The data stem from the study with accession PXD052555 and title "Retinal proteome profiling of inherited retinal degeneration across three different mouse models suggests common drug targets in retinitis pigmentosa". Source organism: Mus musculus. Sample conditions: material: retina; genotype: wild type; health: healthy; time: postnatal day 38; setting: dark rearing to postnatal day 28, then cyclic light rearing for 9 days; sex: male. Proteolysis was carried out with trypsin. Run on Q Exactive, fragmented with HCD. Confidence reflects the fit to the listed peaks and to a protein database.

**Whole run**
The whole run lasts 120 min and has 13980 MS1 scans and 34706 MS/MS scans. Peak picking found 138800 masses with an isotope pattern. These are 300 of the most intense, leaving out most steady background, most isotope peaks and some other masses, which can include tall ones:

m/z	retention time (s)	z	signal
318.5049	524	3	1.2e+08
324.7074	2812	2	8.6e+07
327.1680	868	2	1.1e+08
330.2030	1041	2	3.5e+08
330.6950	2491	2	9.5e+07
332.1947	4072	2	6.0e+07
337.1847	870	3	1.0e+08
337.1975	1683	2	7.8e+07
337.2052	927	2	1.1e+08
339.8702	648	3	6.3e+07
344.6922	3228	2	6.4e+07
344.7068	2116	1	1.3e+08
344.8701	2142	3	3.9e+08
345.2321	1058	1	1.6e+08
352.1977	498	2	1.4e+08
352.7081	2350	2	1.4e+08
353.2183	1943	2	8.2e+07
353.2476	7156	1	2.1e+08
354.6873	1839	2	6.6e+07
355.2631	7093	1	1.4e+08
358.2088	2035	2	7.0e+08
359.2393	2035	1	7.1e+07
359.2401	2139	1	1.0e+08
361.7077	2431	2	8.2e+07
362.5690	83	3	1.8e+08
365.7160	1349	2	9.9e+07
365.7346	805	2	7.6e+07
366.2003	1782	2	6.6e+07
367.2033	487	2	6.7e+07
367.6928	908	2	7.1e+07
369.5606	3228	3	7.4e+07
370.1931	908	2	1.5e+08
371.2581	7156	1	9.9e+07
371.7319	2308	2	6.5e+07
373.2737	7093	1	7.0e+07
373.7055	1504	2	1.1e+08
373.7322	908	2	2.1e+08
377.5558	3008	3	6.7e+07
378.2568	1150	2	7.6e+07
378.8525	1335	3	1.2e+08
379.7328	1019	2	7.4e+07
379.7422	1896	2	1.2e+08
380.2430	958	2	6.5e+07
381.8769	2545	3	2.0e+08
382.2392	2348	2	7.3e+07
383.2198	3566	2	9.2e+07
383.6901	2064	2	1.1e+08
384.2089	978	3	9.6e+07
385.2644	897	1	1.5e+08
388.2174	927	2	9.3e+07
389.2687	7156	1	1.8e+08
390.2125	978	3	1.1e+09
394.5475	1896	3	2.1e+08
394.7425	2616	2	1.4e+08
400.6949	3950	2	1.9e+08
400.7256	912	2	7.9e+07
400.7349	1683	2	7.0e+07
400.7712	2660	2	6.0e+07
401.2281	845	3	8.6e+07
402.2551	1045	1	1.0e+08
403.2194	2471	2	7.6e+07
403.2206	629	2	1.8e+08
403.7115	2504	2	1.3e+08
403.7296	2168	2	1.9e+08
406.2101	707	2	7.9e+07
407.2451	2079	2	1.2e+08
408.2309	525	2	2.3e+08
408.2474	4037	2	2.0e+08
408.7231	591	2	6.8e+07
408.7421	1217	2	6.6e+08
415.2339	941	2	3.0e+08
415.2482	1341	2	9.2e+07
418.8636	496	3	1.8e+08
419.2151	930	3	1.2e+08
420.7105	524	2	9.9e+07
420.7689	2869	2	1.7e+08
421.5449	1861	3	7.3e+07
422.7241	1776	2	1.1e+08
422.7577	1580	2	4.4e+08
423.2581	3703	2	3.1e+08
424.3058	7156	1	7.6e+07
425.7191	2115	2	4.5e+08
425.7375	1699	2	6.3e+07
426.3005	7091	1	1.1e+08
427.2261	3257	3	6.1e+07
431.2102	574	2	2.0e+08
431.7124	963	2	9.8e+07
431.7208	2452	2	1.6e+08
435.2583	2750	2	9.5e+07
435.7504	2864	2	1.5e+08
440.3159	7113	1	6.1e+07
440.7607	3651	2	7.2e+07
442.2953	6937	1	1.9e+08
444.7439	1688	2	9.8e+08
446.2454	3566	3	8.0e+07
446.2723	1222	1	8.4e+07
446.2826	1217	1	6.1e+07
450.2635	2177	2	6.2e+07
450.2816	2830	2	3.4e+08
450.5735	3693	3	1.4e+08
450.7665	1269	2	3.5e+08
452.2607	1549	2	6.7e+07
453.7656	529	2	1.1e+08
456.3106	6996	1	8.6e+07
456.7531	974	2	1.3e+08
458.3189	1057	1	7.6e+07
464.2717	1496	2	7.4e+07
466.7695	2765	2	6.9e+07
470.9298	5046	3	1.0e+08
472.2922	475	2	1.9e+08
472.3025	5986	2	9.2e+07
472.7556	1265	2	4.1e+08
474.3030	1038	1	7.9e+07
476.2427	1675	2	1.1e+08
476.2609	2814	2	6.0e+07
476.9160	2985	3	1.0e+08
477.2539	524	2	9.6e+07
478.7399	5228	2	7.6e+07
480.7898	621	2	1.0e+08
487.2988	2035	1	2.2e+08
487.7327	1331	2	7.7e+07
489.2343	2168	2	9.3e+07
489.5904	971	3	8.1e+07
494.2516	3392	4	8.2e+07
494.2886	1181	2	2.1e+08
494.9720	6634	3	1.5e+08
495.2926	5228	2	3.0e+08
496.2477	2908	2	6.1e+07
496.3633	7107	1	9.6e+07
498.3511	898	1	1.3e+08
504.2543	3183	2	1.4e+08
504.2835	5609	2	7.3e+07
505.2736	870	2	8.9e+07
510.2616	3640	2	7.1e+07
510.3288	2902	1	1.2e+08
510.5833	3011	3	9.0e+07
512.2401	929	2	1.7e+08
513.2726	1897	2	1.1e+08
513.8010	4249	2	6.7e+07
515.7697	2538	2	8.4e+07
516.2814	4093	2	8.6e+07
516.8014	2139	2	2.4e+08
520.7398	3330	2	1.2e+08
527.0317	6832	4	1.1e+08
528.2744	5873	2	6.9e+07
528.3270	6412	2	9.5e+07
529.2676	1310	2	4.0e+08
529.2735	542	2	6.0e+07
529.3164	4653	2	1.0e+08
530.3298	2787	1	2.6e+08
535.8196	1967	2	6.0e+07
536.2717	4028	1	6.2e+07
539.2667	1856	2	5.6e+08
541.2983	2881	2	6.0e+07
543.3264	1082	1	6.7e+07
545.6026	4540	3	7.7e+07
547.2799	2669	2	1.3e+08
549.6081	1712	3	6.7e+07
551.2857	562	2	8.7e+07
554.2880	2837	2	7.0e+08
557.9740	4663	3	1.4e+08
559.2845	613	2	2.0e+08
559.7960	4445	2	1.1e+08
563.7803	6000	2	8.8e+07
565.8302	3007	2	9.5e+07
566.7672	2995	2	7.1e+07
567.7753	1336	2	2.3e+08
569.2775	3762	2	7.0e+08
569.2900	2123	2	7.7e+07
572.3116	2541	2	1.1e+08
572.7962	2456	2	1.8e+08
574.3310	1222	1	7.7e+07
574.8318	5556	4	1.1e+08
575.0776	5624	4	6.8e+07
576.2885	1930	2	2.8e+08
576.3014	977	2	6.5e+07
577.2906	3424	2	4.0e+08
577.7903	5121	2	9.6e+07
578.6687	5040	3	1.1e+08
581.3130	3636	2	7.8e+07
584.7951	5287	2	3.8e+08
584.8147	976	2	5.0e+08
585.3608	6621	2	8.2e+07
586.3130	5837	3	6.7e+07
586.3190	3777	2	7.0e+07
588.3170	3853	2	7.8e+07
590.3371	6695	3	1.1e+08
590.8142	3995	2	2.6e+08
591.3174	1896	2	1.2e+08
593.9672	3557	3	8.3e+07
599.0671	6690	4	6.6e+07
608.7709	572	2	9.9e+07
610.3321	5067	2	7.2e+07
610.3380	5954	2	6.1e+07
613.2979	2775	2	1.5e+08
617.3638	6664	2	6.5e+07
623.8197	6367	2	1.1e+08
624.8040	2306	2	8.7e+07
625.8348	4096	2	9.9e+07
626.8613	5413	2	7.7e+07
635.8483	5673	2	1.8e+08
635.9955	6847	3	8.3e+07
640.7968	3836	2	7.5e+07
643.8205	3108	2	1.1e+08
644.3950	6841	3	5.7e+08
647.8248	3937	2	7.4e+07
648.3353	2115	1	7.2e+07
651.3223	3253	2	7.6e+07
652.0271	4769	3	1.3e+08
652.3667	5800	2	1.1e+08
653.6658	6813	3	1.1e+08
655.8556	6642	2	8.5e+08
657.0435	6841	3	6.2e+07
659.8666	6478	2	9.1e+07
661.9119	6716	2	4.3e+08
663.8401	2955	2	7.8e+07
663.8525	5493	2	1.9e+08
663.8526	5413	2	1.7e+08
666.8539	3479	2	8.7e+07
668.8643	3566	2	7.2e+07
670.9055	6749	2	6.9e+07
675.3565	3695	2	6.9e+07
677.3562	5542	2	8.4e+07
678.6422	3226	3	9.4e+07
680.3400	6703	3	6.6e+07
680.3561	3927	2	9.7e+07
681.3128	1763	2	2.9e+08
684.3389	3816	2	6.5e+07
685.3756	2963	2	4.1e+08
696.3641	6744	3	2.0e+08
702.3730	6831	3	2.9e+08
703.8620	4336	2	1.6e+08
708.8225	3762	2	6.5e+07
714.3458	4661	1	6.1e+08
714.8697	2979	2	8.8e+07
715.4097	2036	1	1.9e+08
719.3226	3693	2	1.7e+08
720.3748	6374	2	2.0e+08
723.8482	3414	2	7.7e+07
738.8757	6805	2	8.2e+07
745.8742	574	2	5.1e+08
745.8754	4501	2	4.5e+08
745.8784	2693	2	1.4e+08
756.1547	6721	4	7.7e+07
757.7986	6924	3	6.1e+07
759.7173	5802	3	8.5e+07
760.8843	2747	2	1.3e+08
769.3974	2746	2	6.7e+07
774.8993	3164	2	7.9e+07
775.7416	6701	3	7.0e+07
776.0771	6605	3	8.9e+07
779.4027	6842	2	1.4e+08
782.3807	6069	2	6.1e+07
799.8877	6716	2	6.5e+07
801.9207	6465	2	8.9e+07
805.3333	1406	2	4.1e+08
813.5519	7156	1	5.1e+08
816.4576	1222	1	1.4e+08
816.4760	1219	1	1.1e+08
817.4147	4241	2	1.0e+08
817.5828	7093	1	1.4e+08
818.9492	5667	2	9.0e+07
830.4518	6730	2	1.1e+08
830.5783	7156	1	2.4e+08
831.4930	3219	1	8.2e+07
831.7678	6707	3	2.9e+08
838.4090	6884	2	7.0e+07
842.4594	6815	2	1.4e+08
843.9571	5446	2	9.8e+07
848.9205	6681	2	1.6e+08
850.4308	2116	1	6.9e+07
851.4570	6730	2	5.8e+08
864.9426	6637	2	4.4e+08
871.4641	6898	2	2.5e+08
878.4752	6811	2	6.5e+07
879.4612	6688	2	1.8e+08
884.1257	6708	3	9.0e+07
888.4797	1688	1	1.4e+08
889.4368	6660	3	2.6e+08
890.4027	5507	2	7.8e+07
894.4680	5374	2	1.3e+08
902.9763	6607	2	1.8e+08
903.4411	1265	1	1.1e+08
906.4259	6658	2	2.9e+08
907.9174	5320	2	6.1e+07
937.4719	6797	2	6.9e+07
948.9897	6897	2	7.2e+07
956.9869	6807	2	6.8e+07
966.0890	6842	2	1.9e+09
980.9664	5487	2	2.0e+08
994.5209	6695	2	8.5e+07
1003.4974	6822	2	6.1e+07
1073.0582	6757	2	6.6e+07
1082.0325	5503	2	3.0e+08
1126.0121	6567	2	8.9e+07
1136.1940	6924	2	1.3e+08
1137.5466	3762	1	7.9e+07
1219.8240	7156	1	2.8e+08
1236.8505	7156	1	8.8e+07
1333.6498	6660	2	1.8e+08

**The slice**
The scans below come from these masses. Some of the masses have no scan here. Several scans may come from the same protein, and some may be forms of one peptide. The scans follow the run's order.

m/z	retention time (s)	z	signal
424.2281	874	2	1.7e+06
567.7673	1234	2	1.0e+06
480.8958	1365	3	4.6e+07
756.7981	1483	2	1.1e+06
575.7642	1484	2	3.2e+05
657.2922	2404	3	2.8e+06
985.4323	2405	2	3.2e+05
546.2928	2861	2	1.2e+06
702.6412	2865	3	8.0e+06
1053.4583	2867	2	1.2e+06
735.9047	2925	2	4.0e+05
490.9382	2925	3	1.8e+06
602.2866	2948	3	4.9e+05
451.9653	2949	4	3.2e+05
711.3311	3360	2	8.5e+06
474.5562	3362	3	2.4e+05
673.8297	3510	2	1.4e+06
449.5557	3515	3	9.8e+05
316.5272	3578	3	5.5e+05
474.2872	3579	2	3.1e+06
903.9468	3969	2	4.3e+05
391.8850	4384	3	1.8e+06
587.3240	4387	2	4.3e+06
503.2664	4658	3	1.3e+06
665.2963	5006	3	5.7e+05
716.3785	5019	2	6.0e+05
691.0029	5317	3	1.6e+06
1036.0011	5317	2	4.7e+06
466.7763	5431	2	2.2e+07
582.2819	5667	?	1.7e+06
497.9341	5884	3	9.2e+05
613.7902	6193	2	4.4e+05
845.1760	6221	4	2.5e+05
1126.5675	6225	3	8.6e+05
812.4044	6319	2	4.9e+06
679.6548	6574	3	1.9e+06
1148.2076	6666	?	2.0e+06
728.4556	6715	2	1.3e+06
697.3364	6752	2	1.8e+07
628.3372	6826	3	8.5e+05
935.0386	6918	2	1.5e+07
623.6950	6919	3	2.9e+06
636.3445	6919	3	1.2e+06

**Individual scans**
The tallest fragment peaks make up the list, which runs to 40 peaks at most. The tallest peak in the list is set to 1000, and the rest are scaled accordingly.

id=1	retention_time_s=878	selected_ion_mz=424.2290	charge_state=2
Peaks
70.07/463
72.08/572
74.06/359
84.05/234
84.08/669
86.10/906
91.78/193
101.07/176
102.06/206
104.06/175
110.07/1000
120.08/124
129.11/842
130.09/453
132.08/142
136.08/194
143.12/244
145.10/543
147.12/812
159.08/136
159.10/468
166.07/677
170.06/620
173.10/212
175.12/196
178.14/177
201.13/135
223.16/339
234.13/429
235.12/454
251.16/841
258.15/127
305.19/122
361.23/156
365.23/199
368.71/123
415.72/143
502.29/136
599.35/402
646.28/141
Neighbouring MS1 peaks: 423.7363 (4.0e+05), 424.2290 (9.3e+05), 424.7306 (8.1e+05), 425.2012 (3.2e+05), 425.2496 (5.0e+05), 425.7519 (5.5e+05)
Interpreted peaks: nothing assigned
First choice: none found

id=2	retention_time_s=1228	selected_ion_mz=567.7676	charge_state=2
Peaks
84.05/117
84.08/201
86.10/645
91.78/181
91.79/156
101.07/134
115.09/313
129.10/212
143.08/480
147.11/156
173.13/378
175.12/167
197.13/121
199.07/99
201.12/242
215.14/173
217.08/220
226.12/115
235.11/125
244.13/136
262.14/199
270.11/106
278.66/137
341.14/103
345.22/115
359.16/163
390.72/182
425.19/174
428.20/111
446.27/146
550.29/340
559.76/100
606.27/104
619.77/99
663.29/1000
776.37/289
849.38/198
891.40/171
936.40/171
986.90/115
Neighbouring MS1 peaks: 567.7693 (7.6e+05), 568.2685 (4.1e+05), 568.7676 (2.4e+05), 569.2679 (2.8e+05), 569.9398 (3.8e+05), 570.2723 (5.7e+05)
Interpreted peaks: {"147.11": "y1+", "262.14": "y2+", "606.27": "y6+", "663.29": "y7+", "776.37": "y8+", "891.40": "y9+", "143.08": "b2+", "244.13": "b3+", "359.16": "b4+", "129.10": "y1-H2O+", "226.12": "b3-H2O+", "341.14": "b4-H2O+", "115.09": "a2+", "199.07": "TD-H2O internal", "217.08": "TD internal", "84.05": "E-H2O immonium", "84.08": "K-NH3 immonium", "86.10": "L/I immonium"}
First choice: AATDLGGSAEDK
Estimated confidence: near certain
Protein: Cone cGMP-specific 3',5'-cyclic phosphodiesterase subunit alpha' (Pde6c, Q91ZQ1)

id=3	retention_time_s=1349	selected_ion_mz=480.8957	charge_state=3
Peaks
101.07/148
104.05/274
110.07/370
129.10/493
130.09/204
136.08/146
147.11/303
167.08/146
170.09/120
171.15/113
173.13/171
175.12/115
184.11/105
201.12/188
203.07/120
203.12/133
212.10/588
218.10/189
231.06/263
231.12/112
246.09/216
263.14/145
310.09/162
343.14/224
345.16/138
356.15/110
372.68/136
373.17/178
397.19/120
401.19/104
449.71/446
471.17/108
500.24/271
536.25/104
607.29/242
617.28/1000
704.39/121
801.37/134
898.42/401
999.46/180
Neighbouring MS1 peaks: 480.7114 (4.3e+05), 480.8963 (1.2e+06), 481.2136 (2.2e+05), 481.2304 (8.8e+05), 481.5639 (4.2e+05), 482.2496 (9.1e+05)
Interpreted peaks: nothing assigned
First choice: no peptide assigned

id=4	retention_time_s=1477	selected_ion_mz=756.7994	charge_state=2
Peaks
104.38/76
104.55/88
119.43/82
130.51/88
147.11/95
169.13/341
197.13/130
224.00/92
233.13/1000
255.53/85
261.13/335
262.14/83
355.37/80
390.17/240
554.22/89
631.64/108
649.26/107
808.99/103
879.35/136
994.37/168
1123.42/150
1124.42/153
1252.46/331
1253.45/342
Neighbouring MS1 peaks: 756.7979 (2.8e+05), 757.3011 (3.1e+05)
Interpreted peaks: {"147.11": "y1+", "262.14": "y2+", "649.26": "y5+", "879.35": "y7+", "994.37": "y8+", "1123.42": "y9+", "1252.46": "y10+", "261.13": "b2+", "390.17": "b3+", "197.13": "b2-CH4SO+", "233.13": "a2+", "1124.42": "y9+ M+1", "1253.45": "y10+ M+1"}
First choice: M[Oxidation]IEEDTEEEEDK
Estimated confidence: near certain
Protein: Complexin-3 (Cplx3, Q8R1B5)

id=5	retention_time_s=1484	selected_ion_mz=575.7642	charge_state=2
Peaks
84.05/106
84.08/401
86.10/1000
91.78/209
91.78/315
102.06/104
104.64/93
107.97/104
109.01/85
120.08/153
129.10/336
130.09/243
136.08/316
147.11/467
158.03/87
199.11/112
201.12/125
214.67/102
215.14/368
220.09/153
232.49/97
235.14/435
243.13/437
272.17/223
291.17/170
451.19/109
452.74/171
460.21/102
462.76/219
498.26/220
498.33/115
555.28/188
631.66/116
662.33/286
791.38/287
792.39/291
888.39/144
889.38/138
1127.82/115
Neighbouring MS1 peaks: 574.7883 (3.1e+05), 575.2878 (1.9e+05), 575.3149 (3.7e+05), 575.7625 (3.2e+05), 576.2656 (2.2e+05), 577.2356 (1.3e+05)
Interpreted peaks: nothing assigned
First choice: no peptide assigned

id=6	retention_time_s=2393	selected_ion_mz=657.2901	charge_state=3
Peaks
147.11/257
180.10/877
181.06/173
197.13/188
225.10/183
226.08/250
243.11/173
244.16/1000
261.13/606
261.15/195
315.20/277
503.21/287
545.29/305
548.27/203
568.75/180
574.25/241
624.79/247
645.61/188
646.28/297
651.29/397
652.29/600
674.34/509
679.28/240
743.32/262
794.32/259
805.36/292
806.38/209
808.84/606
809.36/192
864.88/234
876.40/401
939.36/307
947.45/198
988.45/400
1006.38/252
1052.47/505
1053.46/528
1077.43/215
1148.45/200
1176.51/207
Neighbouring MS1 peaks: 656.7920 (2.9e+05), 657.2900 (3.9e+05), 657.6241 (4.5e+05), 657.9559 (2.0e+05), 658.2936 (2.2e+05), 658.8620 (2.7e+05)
Interpreted peaks: {"147.11": "y1+", "244.16": "y2+", "315.20": "y3+", "545.29": "y5+", "674.34": "y6+", "876.40": "y8+", "947.45": "y9+", "1176.51": "y11+", "743.32": "y14++", "243.11": "b2+", "225.10": "b2-H2O+", "226.08": "b2-NH3+", "1006.38": "b9-NH3+", "503.21": "b9-H2O++", "1148.45": "b11-NH3+", "574.25": "b11-H2O++", "651.29": "precursor-H2O+++"}
First choice: QNLEGDHNDAAMETEAPK
Estimated confidence: near certain
Protein: Heat shock 70 kDa protein 4L (Hspa4l, P48722)

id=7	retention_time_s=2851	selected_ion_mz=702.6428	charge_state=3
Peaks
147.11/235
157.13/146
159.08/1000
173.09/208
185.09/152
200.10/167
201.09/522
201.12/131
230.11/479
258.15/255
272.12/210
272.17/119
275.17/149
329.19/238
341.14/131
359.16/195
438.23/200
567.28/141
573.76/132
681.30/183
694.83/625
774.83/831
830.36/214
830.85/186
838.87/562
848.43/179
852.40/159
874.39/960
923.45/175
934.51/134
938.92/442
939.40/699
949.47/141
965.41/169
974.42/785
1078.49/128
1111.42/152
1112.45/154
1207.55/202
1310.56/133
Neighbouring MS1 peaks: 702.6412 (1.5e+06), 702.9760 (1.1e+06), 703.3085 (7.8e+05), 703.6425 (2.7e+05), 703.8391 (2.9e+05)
Interpreted peaks: {"147.11": "y1+", "275.17": "y2+", "438.23": "y3+", "567.28": "y4+", "774.83": "y12++", "838.87": "y13++", "874.39": "y14++", "974.42": "y16++", "159.08": "b2+", "230.11": "b3+", "359.16": "b4+", "258.15": "y2-NH3+", "965.41": "y16-H2O++", "341.14": "b4-H2O+", "173.09": "AE-CO internal", "200.10": "AQ internal", "201.09": "AE internal", "272.12": "AAE internal"}
First choice: SAAEAQGMSREEYEEYQK
Estimated confidence: near certain
Protein: Complexin-3 (Cplx3, Q8R1B5)

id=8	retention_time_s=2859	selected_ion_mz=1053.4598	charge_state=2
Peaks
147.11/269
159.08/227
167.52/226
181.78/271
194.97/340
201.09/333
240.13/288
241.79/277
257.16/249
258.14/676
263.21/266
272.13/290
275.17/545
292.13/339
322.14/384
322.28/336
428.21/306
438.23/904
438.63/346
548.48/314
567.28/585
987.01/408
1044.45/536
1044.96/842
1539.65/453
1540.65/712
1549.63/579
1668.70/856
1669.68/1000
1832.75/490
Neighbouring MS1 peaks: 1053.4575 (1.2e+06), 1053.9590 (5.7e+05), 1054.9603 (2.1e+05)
The same neutral mass as scan 7, at another charge and at about the same time. Recurring here: scan 7's b2+, y1+, y2+, y3+ and y4+.
Interpreted peaks: {"147.11": "y1+", "275.17": "y2+", "438.23": "y3+", "567.28": "y4+", "159.08": "b2+", "1539.65": "b14+", "1668.70": "b15+", "258.14": "y2-NH3+", "1044.45": "precursor-H2O++", "1044.96": "precursor-NH3++", "201.09": "AE internal", "1540.65": "b14+ M+1"}
First choice: SAAEAQGMSREEYEEYQK
Estimated confidence: very likely
Protein: Complexin-3 (Cplx3, Q8R1B5)

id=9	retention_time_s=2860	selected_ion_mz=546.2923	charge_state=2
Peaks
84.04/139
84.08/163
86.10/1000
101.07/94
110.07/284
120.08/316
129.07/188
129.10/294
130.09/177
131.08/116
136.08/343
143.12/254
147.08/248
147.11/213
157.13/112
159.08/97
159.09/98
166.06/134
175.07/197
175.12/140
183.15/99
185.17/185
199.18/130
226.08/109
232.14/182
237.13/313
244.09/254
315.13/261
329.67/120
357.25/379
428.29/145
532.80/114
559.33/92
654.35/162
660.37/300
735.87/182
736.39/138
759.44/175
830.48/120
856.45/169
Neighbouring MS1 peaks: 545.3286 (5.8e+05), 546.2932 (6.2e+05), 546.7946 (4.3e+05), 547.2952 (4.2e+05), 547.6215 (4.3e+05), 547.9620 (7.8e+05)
Interpreted peaks: {"147.11": "y1+", "357.25": "y3+", "428.29": "y4+", "559.33": "y5+", "660.37": "y6+", "759.44": "y7+", "830.48": "y8+", "175.07": "b2+", "129.10": "y1-H2O+", "130.09": "y1-NH3+", "244.09": "b3-H2O+", "315.13": "b4-H2O+", "147.08": "a2+", "131.08": "SA-CO internal", "159.08": "SA internal", "84.08": "K-NH3 immonium", "86.10": "L/I immonium"}
First choice: SSSAVTMAPIK
Estimated confidence: near certain
Protein: Peroxiredoxin-5, mitochondrial (Prdx5, P99029)

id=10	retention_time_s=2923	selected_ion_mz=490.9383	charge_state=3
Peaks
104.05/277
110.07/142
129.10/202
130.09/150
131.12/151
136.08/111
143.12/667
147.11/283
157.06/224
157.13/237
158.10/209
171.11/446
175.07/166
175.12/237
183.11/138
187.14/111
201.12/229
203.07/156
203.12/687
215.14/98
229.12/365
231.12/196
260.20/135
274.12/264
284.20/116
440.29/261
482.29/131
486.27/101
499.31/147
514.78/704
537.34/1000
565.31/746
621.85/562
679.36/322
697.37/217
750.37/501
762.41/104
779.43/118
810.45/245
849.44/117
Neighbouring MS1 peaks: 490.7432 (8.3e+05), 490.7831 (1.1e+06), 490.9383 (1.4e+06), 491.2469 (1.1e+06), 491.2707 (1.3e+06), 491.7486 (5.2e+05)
Interpreted peaks: {"175.12": "y1+", "499.31": "y4+", "486.27": "y10++", "514.78": "y11++", "565.31": "y12++", "621.85": "y13++", "679.36": "y14++", "229.12": "b2+", "482.29": "y4-NH3+", "810.45": "y8-NH3+", "201.12": "a2+"}
First choice: LDLTGSGGTAVPARR
Estimated confidence: near certain
Protein: Heat shock 70 kDa protein 12A (Hspa12a, Q8K0U4)
Probably co-isolated: AVLC[Carbamidomethyl]PPPVK, 2+, precursor 490.78. Ions: y1+ 147.11, b2+ 171.11, b3+ 284.20, y4+ 440.29, y5+ 537.34, y6+ 697.37

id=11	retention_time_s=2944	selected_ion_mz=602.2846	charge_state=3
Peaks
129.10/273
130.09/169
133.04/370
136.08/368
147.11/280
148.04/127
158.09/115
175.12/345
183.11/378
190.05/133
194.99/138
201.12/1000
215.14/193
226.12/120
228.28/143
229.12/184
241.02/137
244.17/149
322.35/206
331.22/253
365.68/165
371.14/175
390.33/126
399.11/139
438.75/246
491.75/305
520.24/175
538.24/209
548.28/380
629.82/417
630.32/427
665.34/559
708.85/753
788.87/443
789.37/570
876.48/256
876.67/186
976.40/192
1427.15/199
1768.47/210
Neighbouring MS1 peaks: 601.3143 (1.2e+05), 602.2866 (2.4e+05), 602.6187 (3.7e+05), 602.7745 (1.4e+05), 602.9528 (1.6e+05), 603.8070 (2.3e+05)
Interpreted peaks: {"175.12": "y1+", "331.22": "y2+", "491.75": "y8++", "548.28": "y9++", "629.82": "y10++", "665.34": "y11++", "708.85": "y12++", "788.87": "y13++", "229.12": "b2+", "158.09": "y1-NH3+", "371.14": "b3-H2O+", "201.12": "a2+", "133.04": "C(cam) immonium", "136.08": "Y immonium", "630.32": "y10++ M+1", "789.37": "y13++ M+1"}
First choice: EVC[Carbamidomethyl]SAYLGLHDNDRR
Estimated confidence: near certain
Protein: Putative RNA-binding protein Luc7-like 2 (Luc7l2, Q7TNC4) (or a close relative)

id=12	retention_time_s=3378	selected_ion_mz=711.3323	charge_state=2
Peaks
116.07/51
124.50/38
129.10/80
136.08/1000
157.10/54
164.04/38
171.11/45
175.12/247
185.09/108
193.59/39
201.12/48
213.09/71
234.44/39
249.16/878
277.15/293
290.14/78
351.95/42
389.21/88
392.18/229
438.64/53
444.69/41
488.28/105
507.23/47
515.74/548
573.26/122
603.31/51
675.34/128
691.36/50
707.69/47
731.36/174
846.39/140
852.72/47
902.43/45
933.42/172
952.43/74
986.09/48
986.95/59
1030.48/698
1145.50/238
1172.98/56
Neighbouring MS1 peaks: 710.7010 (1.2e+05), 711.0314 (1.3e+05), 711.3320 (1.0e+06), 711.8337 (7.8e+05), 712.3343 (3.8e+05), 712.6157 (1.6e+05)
Interpreted peaks: {"175.12": "y1+", "290.14": "y2+", "389.21": "y3+", "488.28": "y4+", "603.31": "y5+", "731.36": "y6+", "846.39": "y7+", "933.42": "y8+", "1030.48": "y9+", "515.74": "y9++", "1145.50": "y10+", "573.26": "y10++", "277.15": "b2+", "392.18": "b3+", "507.23": "y9-NH3++", "249.16": "a2+", "157.10": "PS-CO internal", "185.09": "PS internal", "213.09": "DP internal", "136.08": "Y immonium"}
First choice: YLDPSDQDVVDR
Estimated confidence: near certain
Protein: Rod outer segment membrane protein 1 (Rom1, P32958)

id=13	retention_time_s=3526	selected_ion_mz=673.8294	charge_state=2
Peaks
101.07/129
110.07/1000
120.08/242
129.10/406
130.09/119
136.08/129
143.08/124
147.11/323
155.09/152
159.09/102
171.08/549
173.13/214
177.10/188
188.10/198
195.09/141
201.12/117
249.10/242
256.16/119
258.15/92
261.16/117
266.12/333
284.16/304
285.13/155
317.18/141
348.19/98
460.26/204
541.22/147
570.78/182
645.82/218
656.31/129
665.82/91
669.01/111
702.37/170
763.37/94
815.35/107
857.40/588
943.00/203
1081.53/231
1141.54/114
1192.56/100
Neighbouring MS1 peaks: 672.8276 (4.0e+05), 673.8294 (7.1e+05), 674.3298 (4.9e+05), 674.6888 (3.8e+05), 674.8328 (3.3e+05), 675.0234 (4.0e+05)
Interpreted peaks: {"147.11": "y1+", "261.16": "y2+", "348.19": "y3+", "1081.53": "y10+", "266.12": "b2+", "815.35": "b7+", "129.10": "y1-H2O+", "130.09": "y1-NH3+", "1192.56": "y11-NH3+", "249.10": "b2-NH3+", "101.07": "Q immonium", "110.07": "H immonium", "120.08": "F immonium"}
First choice: HQAFMAELASNK
Estimated confidence: very likely
Protein: Spectrin beta chain, non-erythrocytic 1 (Sptbn1, Q62261)

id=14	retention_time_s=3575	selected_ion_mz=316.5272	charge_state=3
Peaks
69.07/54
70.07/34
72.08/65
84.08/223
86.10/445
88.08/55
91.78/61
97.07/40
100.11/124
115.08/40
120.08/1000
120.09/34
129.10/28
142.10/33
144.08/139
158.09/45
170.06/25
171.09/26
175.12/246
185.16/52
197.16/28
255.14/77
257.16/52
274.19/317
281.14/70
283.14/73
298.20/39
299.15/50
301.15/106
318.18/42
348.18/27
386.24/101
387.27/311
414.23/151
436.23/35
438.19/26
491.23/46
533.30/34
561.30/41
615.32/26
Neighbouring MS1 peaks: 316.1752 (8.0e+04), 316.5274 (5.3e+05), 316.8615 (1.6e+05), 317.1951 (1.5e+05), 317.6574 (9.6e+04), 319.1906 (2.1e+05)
Interpreted peaks: {"175.12": "y1+", "274.19": "y2+", "387.27": "y3+", "301.15": "b3+", "414.23": "b4+", "561.30": "b5+", "158.09": "y1-NH3+", "257.16": "y2-NH3+", "283.14": "b3-H2O+", "386.24": "a4+", "533.30": "a5+", "72.08": "V immonium", "84.08": "K-NH3 immonium", "86.10": "L/I immonium", "120.08": "F immonium"}
First choice: KGDIFLVR
Estimated confidence: near certain
Protein: Transitional endoplasmic reticulum ATPase (Vcp, Q01853)

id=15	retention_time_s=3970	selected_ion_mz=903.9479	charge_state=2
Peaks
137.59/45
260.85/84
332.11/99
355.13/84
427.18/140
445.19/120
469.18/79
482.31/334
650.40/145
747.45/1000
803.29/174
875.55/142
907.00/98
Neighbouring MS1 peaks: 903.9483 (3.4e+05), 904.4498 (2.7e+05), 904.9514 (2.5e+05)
Interpreted peaks: {"482.31": "y4+", "650.40": "y6+", "747.45": "y7+", "875.55": "y8+", "332.11": "b3+", "445.19": "b4+", "803.29": "b7+", "427.18": "b4-H2O+"}
First choice: [Acetyl]-SDSLDNEEKPPAPPLR
Estimated confidence: very likely
Protein: Serine/threonine-protein kinase PAK 3 (Pak3, Q61036)

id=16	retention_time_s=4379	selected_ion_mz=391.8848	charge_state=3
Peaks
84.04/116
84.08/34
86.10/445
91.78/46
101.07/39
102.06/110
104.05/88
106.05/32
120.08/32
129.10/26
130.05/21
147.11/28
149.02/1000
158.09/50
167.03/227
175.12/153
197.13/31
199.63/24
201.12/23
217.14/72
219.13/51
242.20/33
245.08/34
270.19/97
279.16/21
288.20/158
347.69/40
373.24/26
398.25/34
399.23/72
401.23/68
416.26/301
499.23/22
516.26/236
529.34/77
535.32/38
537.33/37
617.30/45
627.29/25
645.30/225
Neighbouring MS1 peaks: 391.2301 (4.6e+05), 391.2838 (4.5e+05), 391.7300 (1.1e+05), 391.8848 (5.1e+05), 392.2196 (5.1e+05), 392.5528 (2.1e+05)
Interpreted peaks: {"175.12": "y1+", "288.20": "y2+", "416.26": "y3+", "529.34": "y4+", "270.19": "b2+", "401.23": "b3+", "516.26": "b4+", "645.30": "b5+", "158.09": "y1-NH3+", "398.25": "y3-H2O+", "399.23": "y3-NH3+", "499.23": "b4-NH3+", "627.29": "b5-H2O+", "242.20": "a2+", "373.24": "a3+", "245.08": "DE internal", "84.04": "E-H2O immonium", "86.10": "L/I immonium", "101.07": "Q immonium", "102.06": "E immonium", "104.05": "M immonium"}
First choice: RLMDELQLR
Estimated confidence: near certain
Protein: Rod outer segment membrane protein 1 (Rom1, P32958)

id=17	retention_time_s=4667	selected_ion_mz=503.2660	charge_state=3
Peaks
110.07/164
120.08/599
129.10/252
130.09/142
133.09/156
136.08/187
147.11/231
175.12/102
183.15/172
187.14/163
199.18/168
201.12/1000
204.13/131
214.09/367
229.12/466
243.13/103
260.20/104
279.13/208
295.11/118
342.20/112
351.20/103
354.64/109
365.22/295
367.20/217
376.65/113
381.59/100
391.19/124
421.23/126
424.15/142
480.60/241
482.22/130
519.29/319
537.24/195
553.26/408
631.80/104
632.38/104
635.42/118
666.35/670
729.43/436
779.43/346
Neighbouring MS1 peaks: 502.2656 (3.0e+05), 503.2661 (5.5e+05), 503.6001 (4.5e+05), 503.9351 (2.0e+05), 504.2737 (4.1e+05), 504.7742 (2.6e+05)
Interpreted peaks: {"147.11": "y1+", "519.29": "y4+", "632.38": "y5+", "729.43": "y6+", "365.22": "y6++", "295.11": "b2+", "424.15": "b3+", "537.24": "b4+", "129.10": "y1-H2O+", "130.09": "y1-NH3+", "421.23": "y7-NH3++", "120.08": "F immonium"}
First choice: FM[Oxidation]ELLEPLSERK
Estimated confidence: near certain
Protein: Spectrin beta chain, non-erythrocytic 1 (Sptbn1, Q62261)

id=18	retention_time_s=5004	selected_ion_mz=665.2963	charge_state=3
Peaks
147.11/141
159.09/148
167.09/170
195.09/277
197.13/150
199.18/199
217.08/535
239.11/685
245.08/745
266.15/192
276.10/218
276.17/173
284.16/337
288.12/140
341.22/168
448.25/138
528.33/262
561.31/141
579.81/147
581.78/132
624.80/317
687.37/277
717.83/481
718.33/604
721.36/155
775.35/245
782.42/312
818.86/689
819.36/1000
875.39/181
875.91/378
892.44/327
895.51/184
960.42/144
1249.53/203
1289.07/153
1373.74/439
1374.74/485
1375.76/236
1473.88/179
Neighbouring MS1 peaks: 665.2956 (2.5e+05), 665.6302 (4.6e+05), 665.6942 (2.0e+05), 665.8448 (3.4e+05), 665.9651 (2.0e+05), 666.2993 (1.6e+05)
Interpreted peaks: {"276.17": "y2+", "561.31": "y4+", "624.80": "y11++", "717.83": "y12++", "775.35": "y13++", "818.86": "y14++", "875.39": "y15++", "245.08": "b2+", "217.08": "a2+", "159.09": "W immonium", "718.33": "y12++ M+1", "819.36": "y14++ M+1"}
First choice: DELSDWSLAGEDDRETR
Estimated confidence: very likely
Protein: RNA-binding protein FXR1 (Fxr1, Q61584)

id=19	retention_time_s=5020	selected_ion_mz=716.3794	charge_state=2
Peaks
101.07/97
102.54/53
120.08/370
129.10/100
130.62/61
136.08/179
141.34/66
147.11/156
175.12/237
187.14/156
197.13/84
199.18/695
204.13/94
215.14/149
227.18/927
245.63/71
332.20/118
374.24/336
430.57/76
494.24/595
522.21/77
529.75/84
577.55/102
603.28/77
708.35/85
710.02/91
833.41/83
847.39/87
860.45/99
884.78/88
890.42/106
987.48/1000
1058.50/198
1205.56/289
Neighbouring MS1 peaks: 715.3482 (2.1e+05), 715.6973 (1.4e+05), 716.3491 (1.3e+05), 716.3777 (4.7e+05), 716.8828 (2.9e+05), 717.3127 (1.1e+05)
Interpreted peaks: {"175.12": "y1+", "833.41": "y7+", "890.42": "y8+", "987.48": "y9+", "494.24": "y9++", "1058.50": "y10+", "529.75": "y10++", "1205.56": "y11+", "227.18": "b2+", "374.24": "b3+", "199.18": "a2+", "332.20": "LFA internal", "120.08": "F immonium"}
First choice: ILFAPGSEEAIER
Estimated confidence: near certain
Protein: Kinesin-like protein KIF1A (Kif1a, P33173)

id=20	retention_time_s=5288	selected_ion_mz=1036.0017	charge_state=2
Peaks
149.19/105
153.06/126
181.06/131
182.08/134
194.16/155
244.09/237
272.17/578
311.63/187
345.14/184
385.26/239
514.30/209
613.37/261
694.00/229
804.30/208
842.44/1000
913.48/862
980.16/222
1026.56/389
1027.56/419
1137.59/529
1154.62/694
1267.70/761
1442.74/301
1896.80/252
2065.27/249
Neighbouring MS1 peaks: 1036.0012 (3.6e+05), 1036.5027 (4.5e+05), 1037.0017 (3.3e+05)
Interpreted peaks: {"272.17": "y2+", "385.26": "y3+", "514.30": "y4+", "613.37": "y5+", "842.44": "y8+", "913.48": "y9+", "1026.56": "y10+", "1154.62": "y11+", "1267.70": "y12+", "244.09": "b2+", "345.14": "b3+", "804.30": "b7+", "1137.59": "y11-NH3+", "1027.56": "y10+ M+1"}
First choice: NETDESQIQLAGGDVELPR
Estimated confidence: near certain
Protein: Complexin-3 (Cplx3, Q8R1B5)

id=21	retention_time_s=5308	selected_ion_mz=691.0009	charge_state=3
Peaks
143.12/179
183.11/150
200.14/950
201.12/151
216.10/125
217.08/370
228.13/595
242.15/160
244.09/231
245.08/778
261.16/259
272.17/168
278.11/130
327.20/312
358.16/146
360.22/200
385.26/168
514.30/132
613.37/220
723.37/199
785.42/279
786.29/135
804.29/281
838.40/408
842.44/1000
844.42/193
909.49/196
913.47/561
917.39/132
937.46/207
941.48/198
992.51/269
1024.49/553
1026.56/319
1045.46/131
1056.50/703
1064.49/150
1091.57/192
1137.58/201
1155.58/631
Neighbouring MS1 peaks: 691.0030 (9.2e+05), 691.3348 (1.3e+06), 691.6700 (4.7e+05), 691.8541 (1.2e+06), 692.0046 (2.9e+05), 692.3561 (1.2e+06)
The same neutral mass as scan 20, in a different charge state and at about the same time. Shared peaks include that scan's b7+, y2+, y3+, y4+, y5+, y8+, y9+ and y10+.
Interpreted peaks: {"272.17": "y2+", "385.26": "y3+", "514.30": "y4+", "613.37": "y5+", "785.42": "y7+", "842.44": "y8+", "913.47": "y9+", "1026.56": "y10+", "244.09": "b2+", "804.29": "b7+", "917.39": "b8+", "1045.46": "b9+", "1137.58": "y11-NH3+", "786.29": "b7-H2O+", "216.10": "a2+", "242.15": "LAG internal"}
First choice: NETDESQIQLAGGDVELPR
Estimated confidence: near certain
Protein: Complexin-3 (Cplx3, Q8R1B5)

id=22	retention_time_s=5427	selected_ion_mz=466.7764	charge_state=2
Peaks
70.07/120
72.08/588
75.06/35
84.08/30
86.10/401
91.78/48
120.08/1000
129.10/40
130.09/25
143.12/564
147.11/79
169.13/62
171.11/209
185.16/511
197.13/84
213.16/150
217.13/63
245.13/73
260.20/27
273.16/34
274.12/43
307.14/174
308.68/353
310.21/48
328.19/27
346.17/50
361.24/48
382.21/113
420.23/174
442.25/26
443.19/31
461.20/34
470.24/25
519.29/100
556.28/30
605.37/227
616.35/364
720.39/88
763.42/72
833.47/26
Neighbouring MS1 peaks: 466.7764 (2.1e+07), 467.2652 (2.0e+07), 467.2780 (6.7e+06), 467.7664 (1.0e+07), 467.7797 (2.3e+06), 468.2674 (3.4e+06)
Interpreted peaks: {"147.11": "y1+", "260.20": "y2+", "361.24": "y3+", "605.37": "y5+", "720.39": "y6+", "833.47": "y7+", "213.16": "b2+", "328.19": "b3+", "129.10": "y1-H2O+", "130.09": "y1-NH3+", "185.16": "a2+", "217.13": "PF-CO internal", "245.13": "PF internal", "346.17": "PFT internal", "461.20": "DPFT internal", "70.07": "P immonium", "72.08": "V immonium", "84.08": "K-NH3 immonium", "86.10": "L/I immonium", "120.08": "F immonium"}
First choice: VLDPFTIK
Estimated confidence: likely
Probably co-isolated: GIFPVLC[Carbamidomethyl]K, 2+, precursor 467.26. Ions: b2+ 171.11, y2+ 307.14, y3+ 420.23, y4+ 519.29, y5+ 616.35, y6+ 763.42

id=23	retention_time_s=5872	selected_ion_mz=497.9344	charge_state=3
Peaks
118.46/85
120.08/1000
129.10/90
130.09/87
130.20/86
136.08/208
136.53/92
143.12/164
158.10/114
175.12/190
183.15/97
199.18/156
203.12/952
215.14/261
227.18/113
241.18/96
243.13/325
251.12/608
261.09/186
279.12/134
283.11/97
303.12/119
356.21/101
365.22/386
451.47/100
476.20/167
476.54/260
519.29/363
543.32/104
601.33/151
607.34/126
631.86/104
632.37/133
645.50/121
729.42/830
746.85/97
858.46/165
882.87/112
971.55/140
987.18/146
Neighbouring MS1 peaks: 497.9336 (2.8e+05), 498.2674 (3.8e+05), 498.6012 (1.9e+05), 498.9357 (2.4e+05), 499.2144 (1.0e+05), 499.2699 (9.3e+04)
Compared with scan 17, this peptide measures about 15.99 Da lighter. The peaks in common include scan 17's y4+, y5+, y6+ and y6++. Moved by the same mass: scan 17's b2+ to 279.12.
Interpreted peaks: {"519.29": "y4+", "632.37": "y5+", "729.42": "y6+", "365.22": "y6++", "858.46": "y7+", "971.55": "y8+", "607.34": "y10++", "279.12": "b2+", "129.10": "y1-H2O+", "130.09": "y1-NH3+", "356.21": "y6-H2O++", "251.12": "a2+", "199.18": "LL-CO internal", "215.14": "EL-CO internal", "227.18": "LL internal", "243.13": "EL internal", "261.09": "ME internal", "120.08": "F immonium"}
First choice: FMELLEPLSERK
Estimated confidence: near certain
Protein: Spectrin beta chain, non-erythrocytic 1 (Sptbn1, Q62261)

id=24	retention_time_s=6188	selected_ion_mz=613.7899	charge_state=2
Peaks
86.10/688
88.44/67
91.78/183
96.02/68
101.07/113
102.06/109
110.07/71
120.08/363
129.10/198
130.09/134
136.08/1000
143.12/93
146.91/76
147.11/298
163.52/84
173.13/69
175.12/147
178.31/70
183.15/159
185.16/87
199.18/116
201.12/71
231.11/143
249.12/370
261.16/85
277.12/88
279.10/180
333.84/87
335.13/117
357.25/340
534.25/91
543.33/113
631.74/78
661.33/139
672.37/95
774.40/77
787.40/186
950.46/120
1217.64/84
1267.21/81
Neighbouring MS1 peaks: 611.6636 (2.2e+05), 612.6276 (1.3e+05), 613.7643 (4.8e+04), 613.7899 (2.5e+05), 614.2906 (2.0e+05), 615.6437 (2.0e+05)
Interpreted peaks: {"147.11": "y1+", "357.25": "y3+", "543.33": "y4+", "672.37": "y5+", "787.40": "y6+", "950.46": "y7+", "277.12": "b2+", "129.10": "y1-H2O+", "130.09": "y1-NH3+", "102.06": "a1+", "249.12": "a2+", "279.10": "YD internal", "86.10": "L/I immonium", "120.08": "F immonium", "136.08": "Y immonium"}
First choice: EFYDEWPIK
Estimated confidence: near certain
Protein: Cone cGMP-specific 3',5'-cyclic phosphodiesterase subunit alpha' (Pde6c, Q91ZQ1)

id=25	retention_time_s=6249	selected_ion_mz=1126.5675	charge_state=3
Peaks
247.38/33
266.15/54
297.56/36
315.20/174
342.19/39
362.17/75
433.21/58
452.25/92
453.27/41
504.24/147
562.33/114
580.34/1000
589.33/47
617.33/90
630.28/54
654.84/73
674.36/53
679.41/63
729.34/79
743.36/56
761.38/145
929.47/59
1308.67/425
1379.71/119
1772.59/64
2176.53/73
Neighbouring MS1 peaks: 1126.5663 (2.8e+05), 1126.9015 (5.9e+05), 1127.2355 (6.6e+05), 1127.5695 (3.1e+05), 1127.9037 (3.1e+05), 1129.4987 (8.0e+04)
Interpreted peaks: {"315.20": "y3+", "580.34": "y6+", "679.41": "y7+", "1308.67": "y14+", "654.84": "y14++", "1379.71": "y15+", "362.17": "b3+", "433.21": "b4+", "504.24": "b5+", "617.33": "b6+", "674.36": "b7+", "761.38": "b8+", "929.47": "b10+", "743.36": "b8-H2O+", "589.33": "a6+", "266.15": "PAP internal"}
First choice: DVFAALGSPAPATGASGQASELAPSTADSAVPPAPAK
Estimated confidence: very likely
Protein: a variant or close relative of Neural cell adhesion molecule 1 (Ncam1, P13595)

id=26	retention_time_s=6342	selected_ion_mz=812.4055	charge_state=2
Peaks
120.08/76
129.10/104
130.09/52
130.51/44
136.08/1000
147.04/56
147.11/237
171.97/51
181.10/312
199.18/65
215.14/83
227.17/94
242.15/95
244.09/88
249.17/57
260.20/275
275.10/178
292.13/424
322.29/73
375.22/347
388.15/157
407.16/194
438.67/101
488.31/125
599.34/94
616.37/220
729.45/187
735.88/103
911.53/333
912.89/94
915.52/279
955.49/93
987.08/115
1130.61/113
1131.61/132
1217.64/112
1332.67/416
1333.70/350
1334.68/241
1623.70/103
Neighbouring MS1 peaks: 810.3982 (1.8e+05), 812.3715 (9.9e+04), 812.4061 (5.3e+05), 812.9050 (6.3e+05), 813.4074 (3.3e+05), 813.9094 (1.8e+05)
Interpreted peaks: {"147.11": "y1+", "260.20": "y2+", "375.22": "y3+", "488.31": "y4+", "616.37": "y5+", "729.45": "y6+", "915.52": "y7+", "1130.61": "y9+", "1217.64": "y10+", "1332.67": "y11+", "292.13": "b2+", "407.16": "b3+", "129.10": "y1-H2O+", "130.09": "y1-NH3+", "599.34": "y5-NH3+", "275.10": "b2-NH3+", "242.15": "LQ internal", "244.09": "QD internal", "136.08": "Y immonium", "1131.61": "y9+ M+1"}
First choice: YQDSSQWLQIDLK
Estimated confidence: near certain
Protein: Retinoschisin (Rs1, Q9Z1L4)

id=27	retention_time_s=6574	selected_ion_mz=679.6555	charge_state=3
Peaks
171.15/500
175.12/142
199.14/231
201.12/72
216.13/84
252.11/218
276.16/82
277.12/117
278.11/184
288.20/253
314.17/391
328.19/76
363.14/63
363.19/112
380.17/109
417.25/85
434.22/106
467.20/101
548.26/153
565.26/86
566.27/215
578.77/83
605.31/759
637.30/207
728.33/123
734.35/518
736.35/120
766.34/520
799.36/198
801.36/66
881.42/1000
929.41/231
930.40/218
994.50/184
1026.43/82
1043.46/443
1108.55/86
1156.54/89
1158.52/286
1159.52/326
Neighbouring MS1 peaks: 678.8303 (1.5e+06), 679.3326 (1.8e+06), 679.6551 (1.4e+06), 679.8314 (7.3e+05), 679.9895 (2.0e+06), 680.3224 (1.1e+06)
Interpreted peaks: {"175.12": "y1+", "288.20": "y2+", "417.25": "y3+", "605.31": "y5+", "734.35": "y6+", "881.42": "y7+", "994.50": "y8+", "1108.55": "y9+", "736.35": "y12++", "252.11": "b2+", "380.17": "b3+", "467.20": "b4+", "566.27": "b5+", "637.30": "b6+", "766.34": "b7+", "929.41": "b8+", "1043.46": "b9+", "1156.54": "b10+", "578.77": "b10++", "363.14": "b3-NH3+", "548.26": "b5-H2O+", "1026.43": "b9-NH3+", "277.12": "FE internal", "278.11": "YN internal"}
First choice: NHQSVAEYNIFEGMELR
Estimated confidence: near certain
Protein: Dihydropyrimidinase-related protein 3 (Dpysl3, Q62188)
Probably co-isolated: VVDLMAYMASKE, 2+, precursor 678.83. Ions: b2+ 199.14, y2+ 276.16, b3+ 314.17, y3+ 363.19, y4+ 434.22, y5+ 565.26, y6+ 728.33, y7+ 799.36, y8+ 930.40, y10+ 1158.52

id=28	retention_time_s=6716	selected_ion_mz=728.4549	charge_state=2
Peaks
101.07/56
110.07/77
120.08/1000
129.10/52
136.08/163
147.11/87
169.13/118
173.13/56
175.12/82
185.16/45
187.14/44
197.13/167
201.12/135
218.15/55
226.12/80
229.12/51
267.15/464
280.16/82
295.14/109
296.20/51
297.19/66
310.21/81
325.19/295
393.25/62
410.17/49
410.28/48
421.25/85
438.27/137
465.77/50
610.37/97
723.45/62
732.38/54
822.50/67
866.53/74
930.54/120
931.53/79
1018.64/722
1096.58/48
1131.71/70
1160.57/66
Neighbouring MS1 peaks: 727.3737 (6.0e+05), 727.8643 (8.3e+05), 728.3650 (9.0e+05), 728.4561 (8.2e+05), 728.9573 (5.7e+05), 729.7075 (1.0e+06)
Interpreted peaks: {"175.12": "y1+", "610.37": "y5+", "723.45": "y6+", "1018.64": "y9+", "226.12": "b2+", "325.19": "b3+", "438.27": "b4+", "101.07": "a1+", "297.19": "a3+", "410.28": "a4+", "296.20": "PVV internal", "310.21": "PVL internal"}
First choice: [Carbamidomethyl]-APVLPVVLPLQPR
Estimated confidence: likely
Protein: Rod outer segment membrane protein 1 (Rom1, P32958), if the peptide is right

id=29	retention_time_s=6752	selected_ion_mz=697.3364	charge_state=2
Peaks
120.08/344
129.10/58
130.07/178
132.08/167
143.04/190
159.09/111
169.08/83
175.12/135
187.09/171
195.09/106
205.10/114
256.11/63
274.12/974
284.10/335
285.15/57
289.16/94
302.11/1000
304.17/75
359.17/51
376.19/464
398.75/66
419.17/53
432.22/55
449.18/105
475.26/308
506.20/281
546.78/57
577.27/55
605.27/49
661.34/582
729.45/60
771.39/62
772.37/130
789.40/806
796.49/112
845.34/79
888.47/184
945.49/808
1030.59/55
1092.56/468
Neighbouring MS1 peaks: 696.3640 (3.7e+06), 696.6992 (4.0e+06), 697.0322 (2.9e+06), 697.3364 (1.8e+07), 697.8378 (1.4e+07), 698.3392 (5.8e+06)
Interpreted peaks: {"175.12": "y1+", "289.16": "y2+", "376.19": "y3+", "475.26": "y4+", "661.34": "y5+", "789.40": "y6+", "888.47": "y7+", "945.49": "y8+", "1092.56": "y9+", "546.78": "y9++", "302.11": "b2+", "449.18": "b3+", "506.20": "b4+", "605.27": "b5+", "359.17": "y3-NH3+", "771.39": "y6-H2O+", "772.37": "y6-NH3+", "284.10": "b2-H2O+", "274.12": "a2+", "577.27": "a5+", "205.10": "FG internal", "285.15": "GVQ internal", "304.17": "FGV internal", "432.22": "FGVQ internal", "120.08": "F immonium", "159.09": "W immonium"}
First choice: DWFGVQWVSNR
Estimated confidence: near certain
Protein: Rod outer segment membrane protein 1 (Rom1, P32958)

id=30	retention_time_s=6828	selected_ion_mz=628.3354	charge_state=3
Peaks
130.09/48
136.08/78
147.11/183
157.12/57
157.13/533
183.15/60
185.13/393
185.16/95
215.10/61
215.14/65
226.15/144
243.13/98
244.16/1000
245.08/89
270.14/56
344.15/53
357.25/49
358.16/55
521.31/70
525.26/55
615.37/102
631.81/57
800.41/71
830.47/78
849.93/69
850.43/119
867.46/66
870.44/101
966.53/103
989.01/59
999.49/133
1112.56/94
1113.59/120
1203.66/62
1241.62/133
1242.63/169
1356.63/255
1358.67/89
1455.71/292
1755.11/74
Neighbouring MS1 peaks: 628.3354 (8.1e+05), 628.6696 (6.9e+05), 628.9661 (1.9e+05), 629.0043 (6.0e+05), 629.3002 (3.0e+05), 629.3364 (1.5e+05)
Interpreted peaks: {"147.11": "y1+", "244.16": "y2+", "1113.59": "y9+", "1242.63": "y10+", "800.41": "y13++", "849.93": "y14++", "185.13": "b2+", "130.09": "y1-NH3+", "226.15": "y2-H2O+", "157.13": "a2+", "215.10": "VD internal", "215.14": "EL-CO internal", "243.13": "EL internal", "245.08": "DE internal", "344.15": "VDE internal", "850.43": "y14++ M+1"}
First choice: ALVDELEWEIARVDPK
Estimated confidence: very likely
Protein: Protein canopy homolog 2 (Cnpy2, Q9QXT0)

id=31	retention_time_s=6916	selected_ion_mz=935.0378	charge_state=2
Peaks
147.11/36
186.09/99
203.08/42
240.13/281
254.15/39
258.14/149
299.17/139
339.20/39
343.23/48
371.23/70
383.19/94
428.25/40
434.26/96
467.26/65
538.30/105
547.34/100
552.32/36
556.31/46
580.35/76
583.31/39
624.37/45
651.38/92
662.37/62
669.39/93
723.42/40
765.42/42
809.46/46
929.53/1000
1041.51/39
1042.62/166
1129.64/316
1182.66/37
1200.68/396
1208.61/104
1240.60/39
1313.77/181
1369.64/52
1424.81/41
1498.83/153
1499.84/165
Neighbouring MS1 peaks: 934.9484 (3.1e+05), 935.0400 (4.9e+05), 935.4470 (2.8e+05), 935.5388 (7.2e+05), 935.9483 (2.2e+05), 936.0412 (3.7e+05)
Interpreted peaks: {"147.11": "y1+", "434.26": "y4+", "547.34": "y5+", "662.37": "y6+", "929.53": "y9+", "1042.62": "y10+", "1129.64": "y11+", "1200.68": "y12+", "1313.77": "y13+", "1498.83": "y15+", "258.14": "b3+", "371.23": "b4+", "428.25": "b5+", "556.31": "b6+", "669.39": "b7+", "1182.66": "y12-H2O+", "1424.81": "y14-NH3+", "240.13": "b3-H2O+", "538.30": "b6-H2O+", "651.38": "b7-H2O+", "343.23": "a4+", "186.09": "GQ internal", "299.17": "LGQ internal", "383.19": "PGLD internal", "1499.84": "y15+ M+1"}
First choice: ASVLGQLASLPGLDLSSLK
Estimated confidence: near certain
Protein: Complexin-3 (Cplx3, Q8R1B5)

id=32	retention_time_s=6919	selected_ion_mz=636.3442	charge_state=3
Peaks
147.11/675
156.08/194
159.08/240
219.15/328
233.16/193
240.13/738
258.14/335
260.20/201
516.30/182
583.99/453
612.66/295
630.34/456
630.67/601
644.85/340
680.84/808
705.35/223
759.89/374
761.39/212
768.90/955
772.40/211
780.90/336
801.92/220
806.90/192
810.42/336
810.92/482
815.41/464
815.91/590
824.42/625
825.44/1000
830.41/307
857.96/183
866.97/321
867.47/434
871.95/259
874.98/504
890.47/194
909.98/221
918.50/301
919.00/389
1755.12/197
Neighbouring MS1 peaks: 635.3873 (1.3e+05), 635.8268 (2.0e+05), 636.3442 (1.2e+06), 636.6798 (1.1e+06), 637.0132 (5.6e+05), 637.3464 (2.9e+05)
Interpreted peaks: {"147.11": "y1+", "260.20": "y2+", "768.90": "y15++", "825.44": "y16++", "874.98": "y17++", "612.66": "y18+++", "159.08": "b2+", "258.14": "b3+", "759.89": "y15-H2O++", "909.98": "y18-NH3++", "240.13": "b3-H2O+", "630.34": "precursor-H2O+++", "630.67": "precursor-NH3+++"}
First choice: ASVLGQLASLPGLDLSSLK + a calcium ion in place of two protons (+37.947 Da) (site open)
Estimated confidence: toss-up
Protein: Complexin-3 (Cplx3, Q8R1B5), if the peptide is right

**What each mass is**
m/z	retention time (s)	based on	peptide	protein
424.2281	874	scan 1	no label	-
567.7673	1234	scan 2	AATDLGGSAEDK	Pde6c
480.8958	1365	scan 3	no label	-
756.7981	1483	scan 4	M[Oxidation]IEEDTEEEEDK	Cplx3
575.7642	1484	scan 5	no label	-
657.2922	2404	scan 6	QNLEGDHNDAAMETEAPK	Hspa4l
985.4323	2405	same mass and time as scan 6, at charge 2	QNLEGDHNDAAMETEAPK	Hspa4l
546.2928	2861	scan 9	SSSAVTMAPIK	Prdx5
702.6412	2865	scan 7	SAAEAQGMSREEYEEYQK	Cplx3
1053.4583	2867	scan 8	SAAEAQGMSREEYEEYQK	Cplx3
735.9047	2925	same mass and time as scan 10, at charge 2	LDLTGSGGTAVPARR	Hspa12a
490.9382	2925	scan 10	LDLTGSGGTAVPARR	Hspa12a
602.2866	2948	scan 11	EVC[Carbamidomethyl]SAYLGLHDNDRR	Luc7l2 (or a close relative)
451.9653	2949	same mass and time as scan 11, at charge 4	EVC[Carbamidomethyl]SAYLGLHDNDRR	Luc7l2 (or a close relative)
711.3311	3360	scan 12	YLDPSDQDVVDR	Rom1
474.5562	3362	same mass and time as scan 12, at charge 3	YLDPSDQDVVDR	Rom1
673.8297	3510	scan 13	HQAFMAELASNK	Sptbn1
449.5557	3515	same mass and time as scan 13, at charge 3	HQAFMAELASNK	Sptbn1
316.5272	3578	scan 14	KGDIFLVR	Vcp
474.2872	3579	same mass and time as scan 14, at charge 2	KGDIFLVR	Vcp
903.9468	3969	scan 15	[Acetyl]-SDSLDNEEKPPAPPLR	Pak3
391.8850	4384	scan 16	RLMDELQLR	Rom1
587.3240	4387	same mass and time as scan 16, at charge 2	RLMDELQLR	Rom1
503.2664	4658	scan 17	FM[Oxidation]ELLEPLSERK	Sptbn1
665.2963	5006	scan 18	DELSDWSLAGEDDRETR	Fxr1
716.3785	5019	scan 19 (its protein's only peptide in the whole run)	ILFAPGSEEAIER	Kif1a (rests on one peptide)
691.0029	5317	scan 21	NETDESQIQLAGGDVELPR	Cplx3
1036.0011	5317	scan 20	NETDESQIQLAGGDVELPR	Cplx3
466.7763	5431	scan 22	VLDPFTIK (uncertain)	-
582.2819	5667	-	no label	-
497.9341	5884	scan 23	FMELLEPLSERK	Sptbn1
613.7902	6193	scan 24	EFYDEWPIK	Pde6c
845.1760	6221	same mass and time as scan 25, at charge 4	DVFAALGSPAPATGASGQASELAPSTADSAVPPAPAK	a variant or close relative of Ncam1
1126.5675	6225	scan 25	DVFAALGSPAPATGASGQASELAPSTADSAVPPAPAK	a variant or close relative of Ncam1
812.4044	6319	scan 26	YQDSSQWLQIDLK	Rs1
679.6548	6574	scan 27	NHQSVAEYNIFEGMELR	Dpysl3
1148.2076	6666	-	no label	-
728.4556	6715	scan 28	[Carbamidomethyl]-APVLPVVLPLQPR (uncertain)	Rom1, if the peptide is right
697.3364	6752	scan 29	DWFGVQWVSNR	Rom1
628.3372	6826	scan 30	ALVDELEWEIARVDPK	Cnpy2
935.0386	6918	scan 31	ASVLGQLASLPGLDLSSLK	Cplx3
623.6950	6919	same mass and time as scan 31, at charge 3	ASVLGQLASLPGLDLSSLK	Cplx3
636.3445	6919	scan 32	ASVLGQLASLPGLDLSSLK and a calcium ion in place of two protons (+37.947 Da), position not fixed by the fragments (only a guess)	Cplx3, if the peptide is right

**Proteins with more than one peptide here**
- Scans 2 and 24: 2 peptides of Cone cGMP-specific 3',5'-cyclic phosphodiesterase subunit alpha' (Pde6c, Q91ZQ1). These scans cover residues 289-297 and 842-853 of its 861 residues.
- Scans 4, 7, 8, 20, 21 and 31: 4 peptides of Complexin-3 (Cplx3, Q8R1B5). These scans cover residues 32-49, 85-103 and 108-138 of its 158 residues. Scan 32 may belong here too.
- Scans 12, 16 and 29: 3 peptides of Rod outer segment membrane protein 1 (Rom1, P32958). These scans cover residues 157-165 and 176-198 of its 351 residues. Scan 28 may belong here too.
- Scans 13, 17 and 23: 2 peptides of Spectrin beta chain, non-erythrocytic 1 (Sptbn1, Q62261). These scans cover residues 1316-1327 and 1467-1478 of its 2363 residues.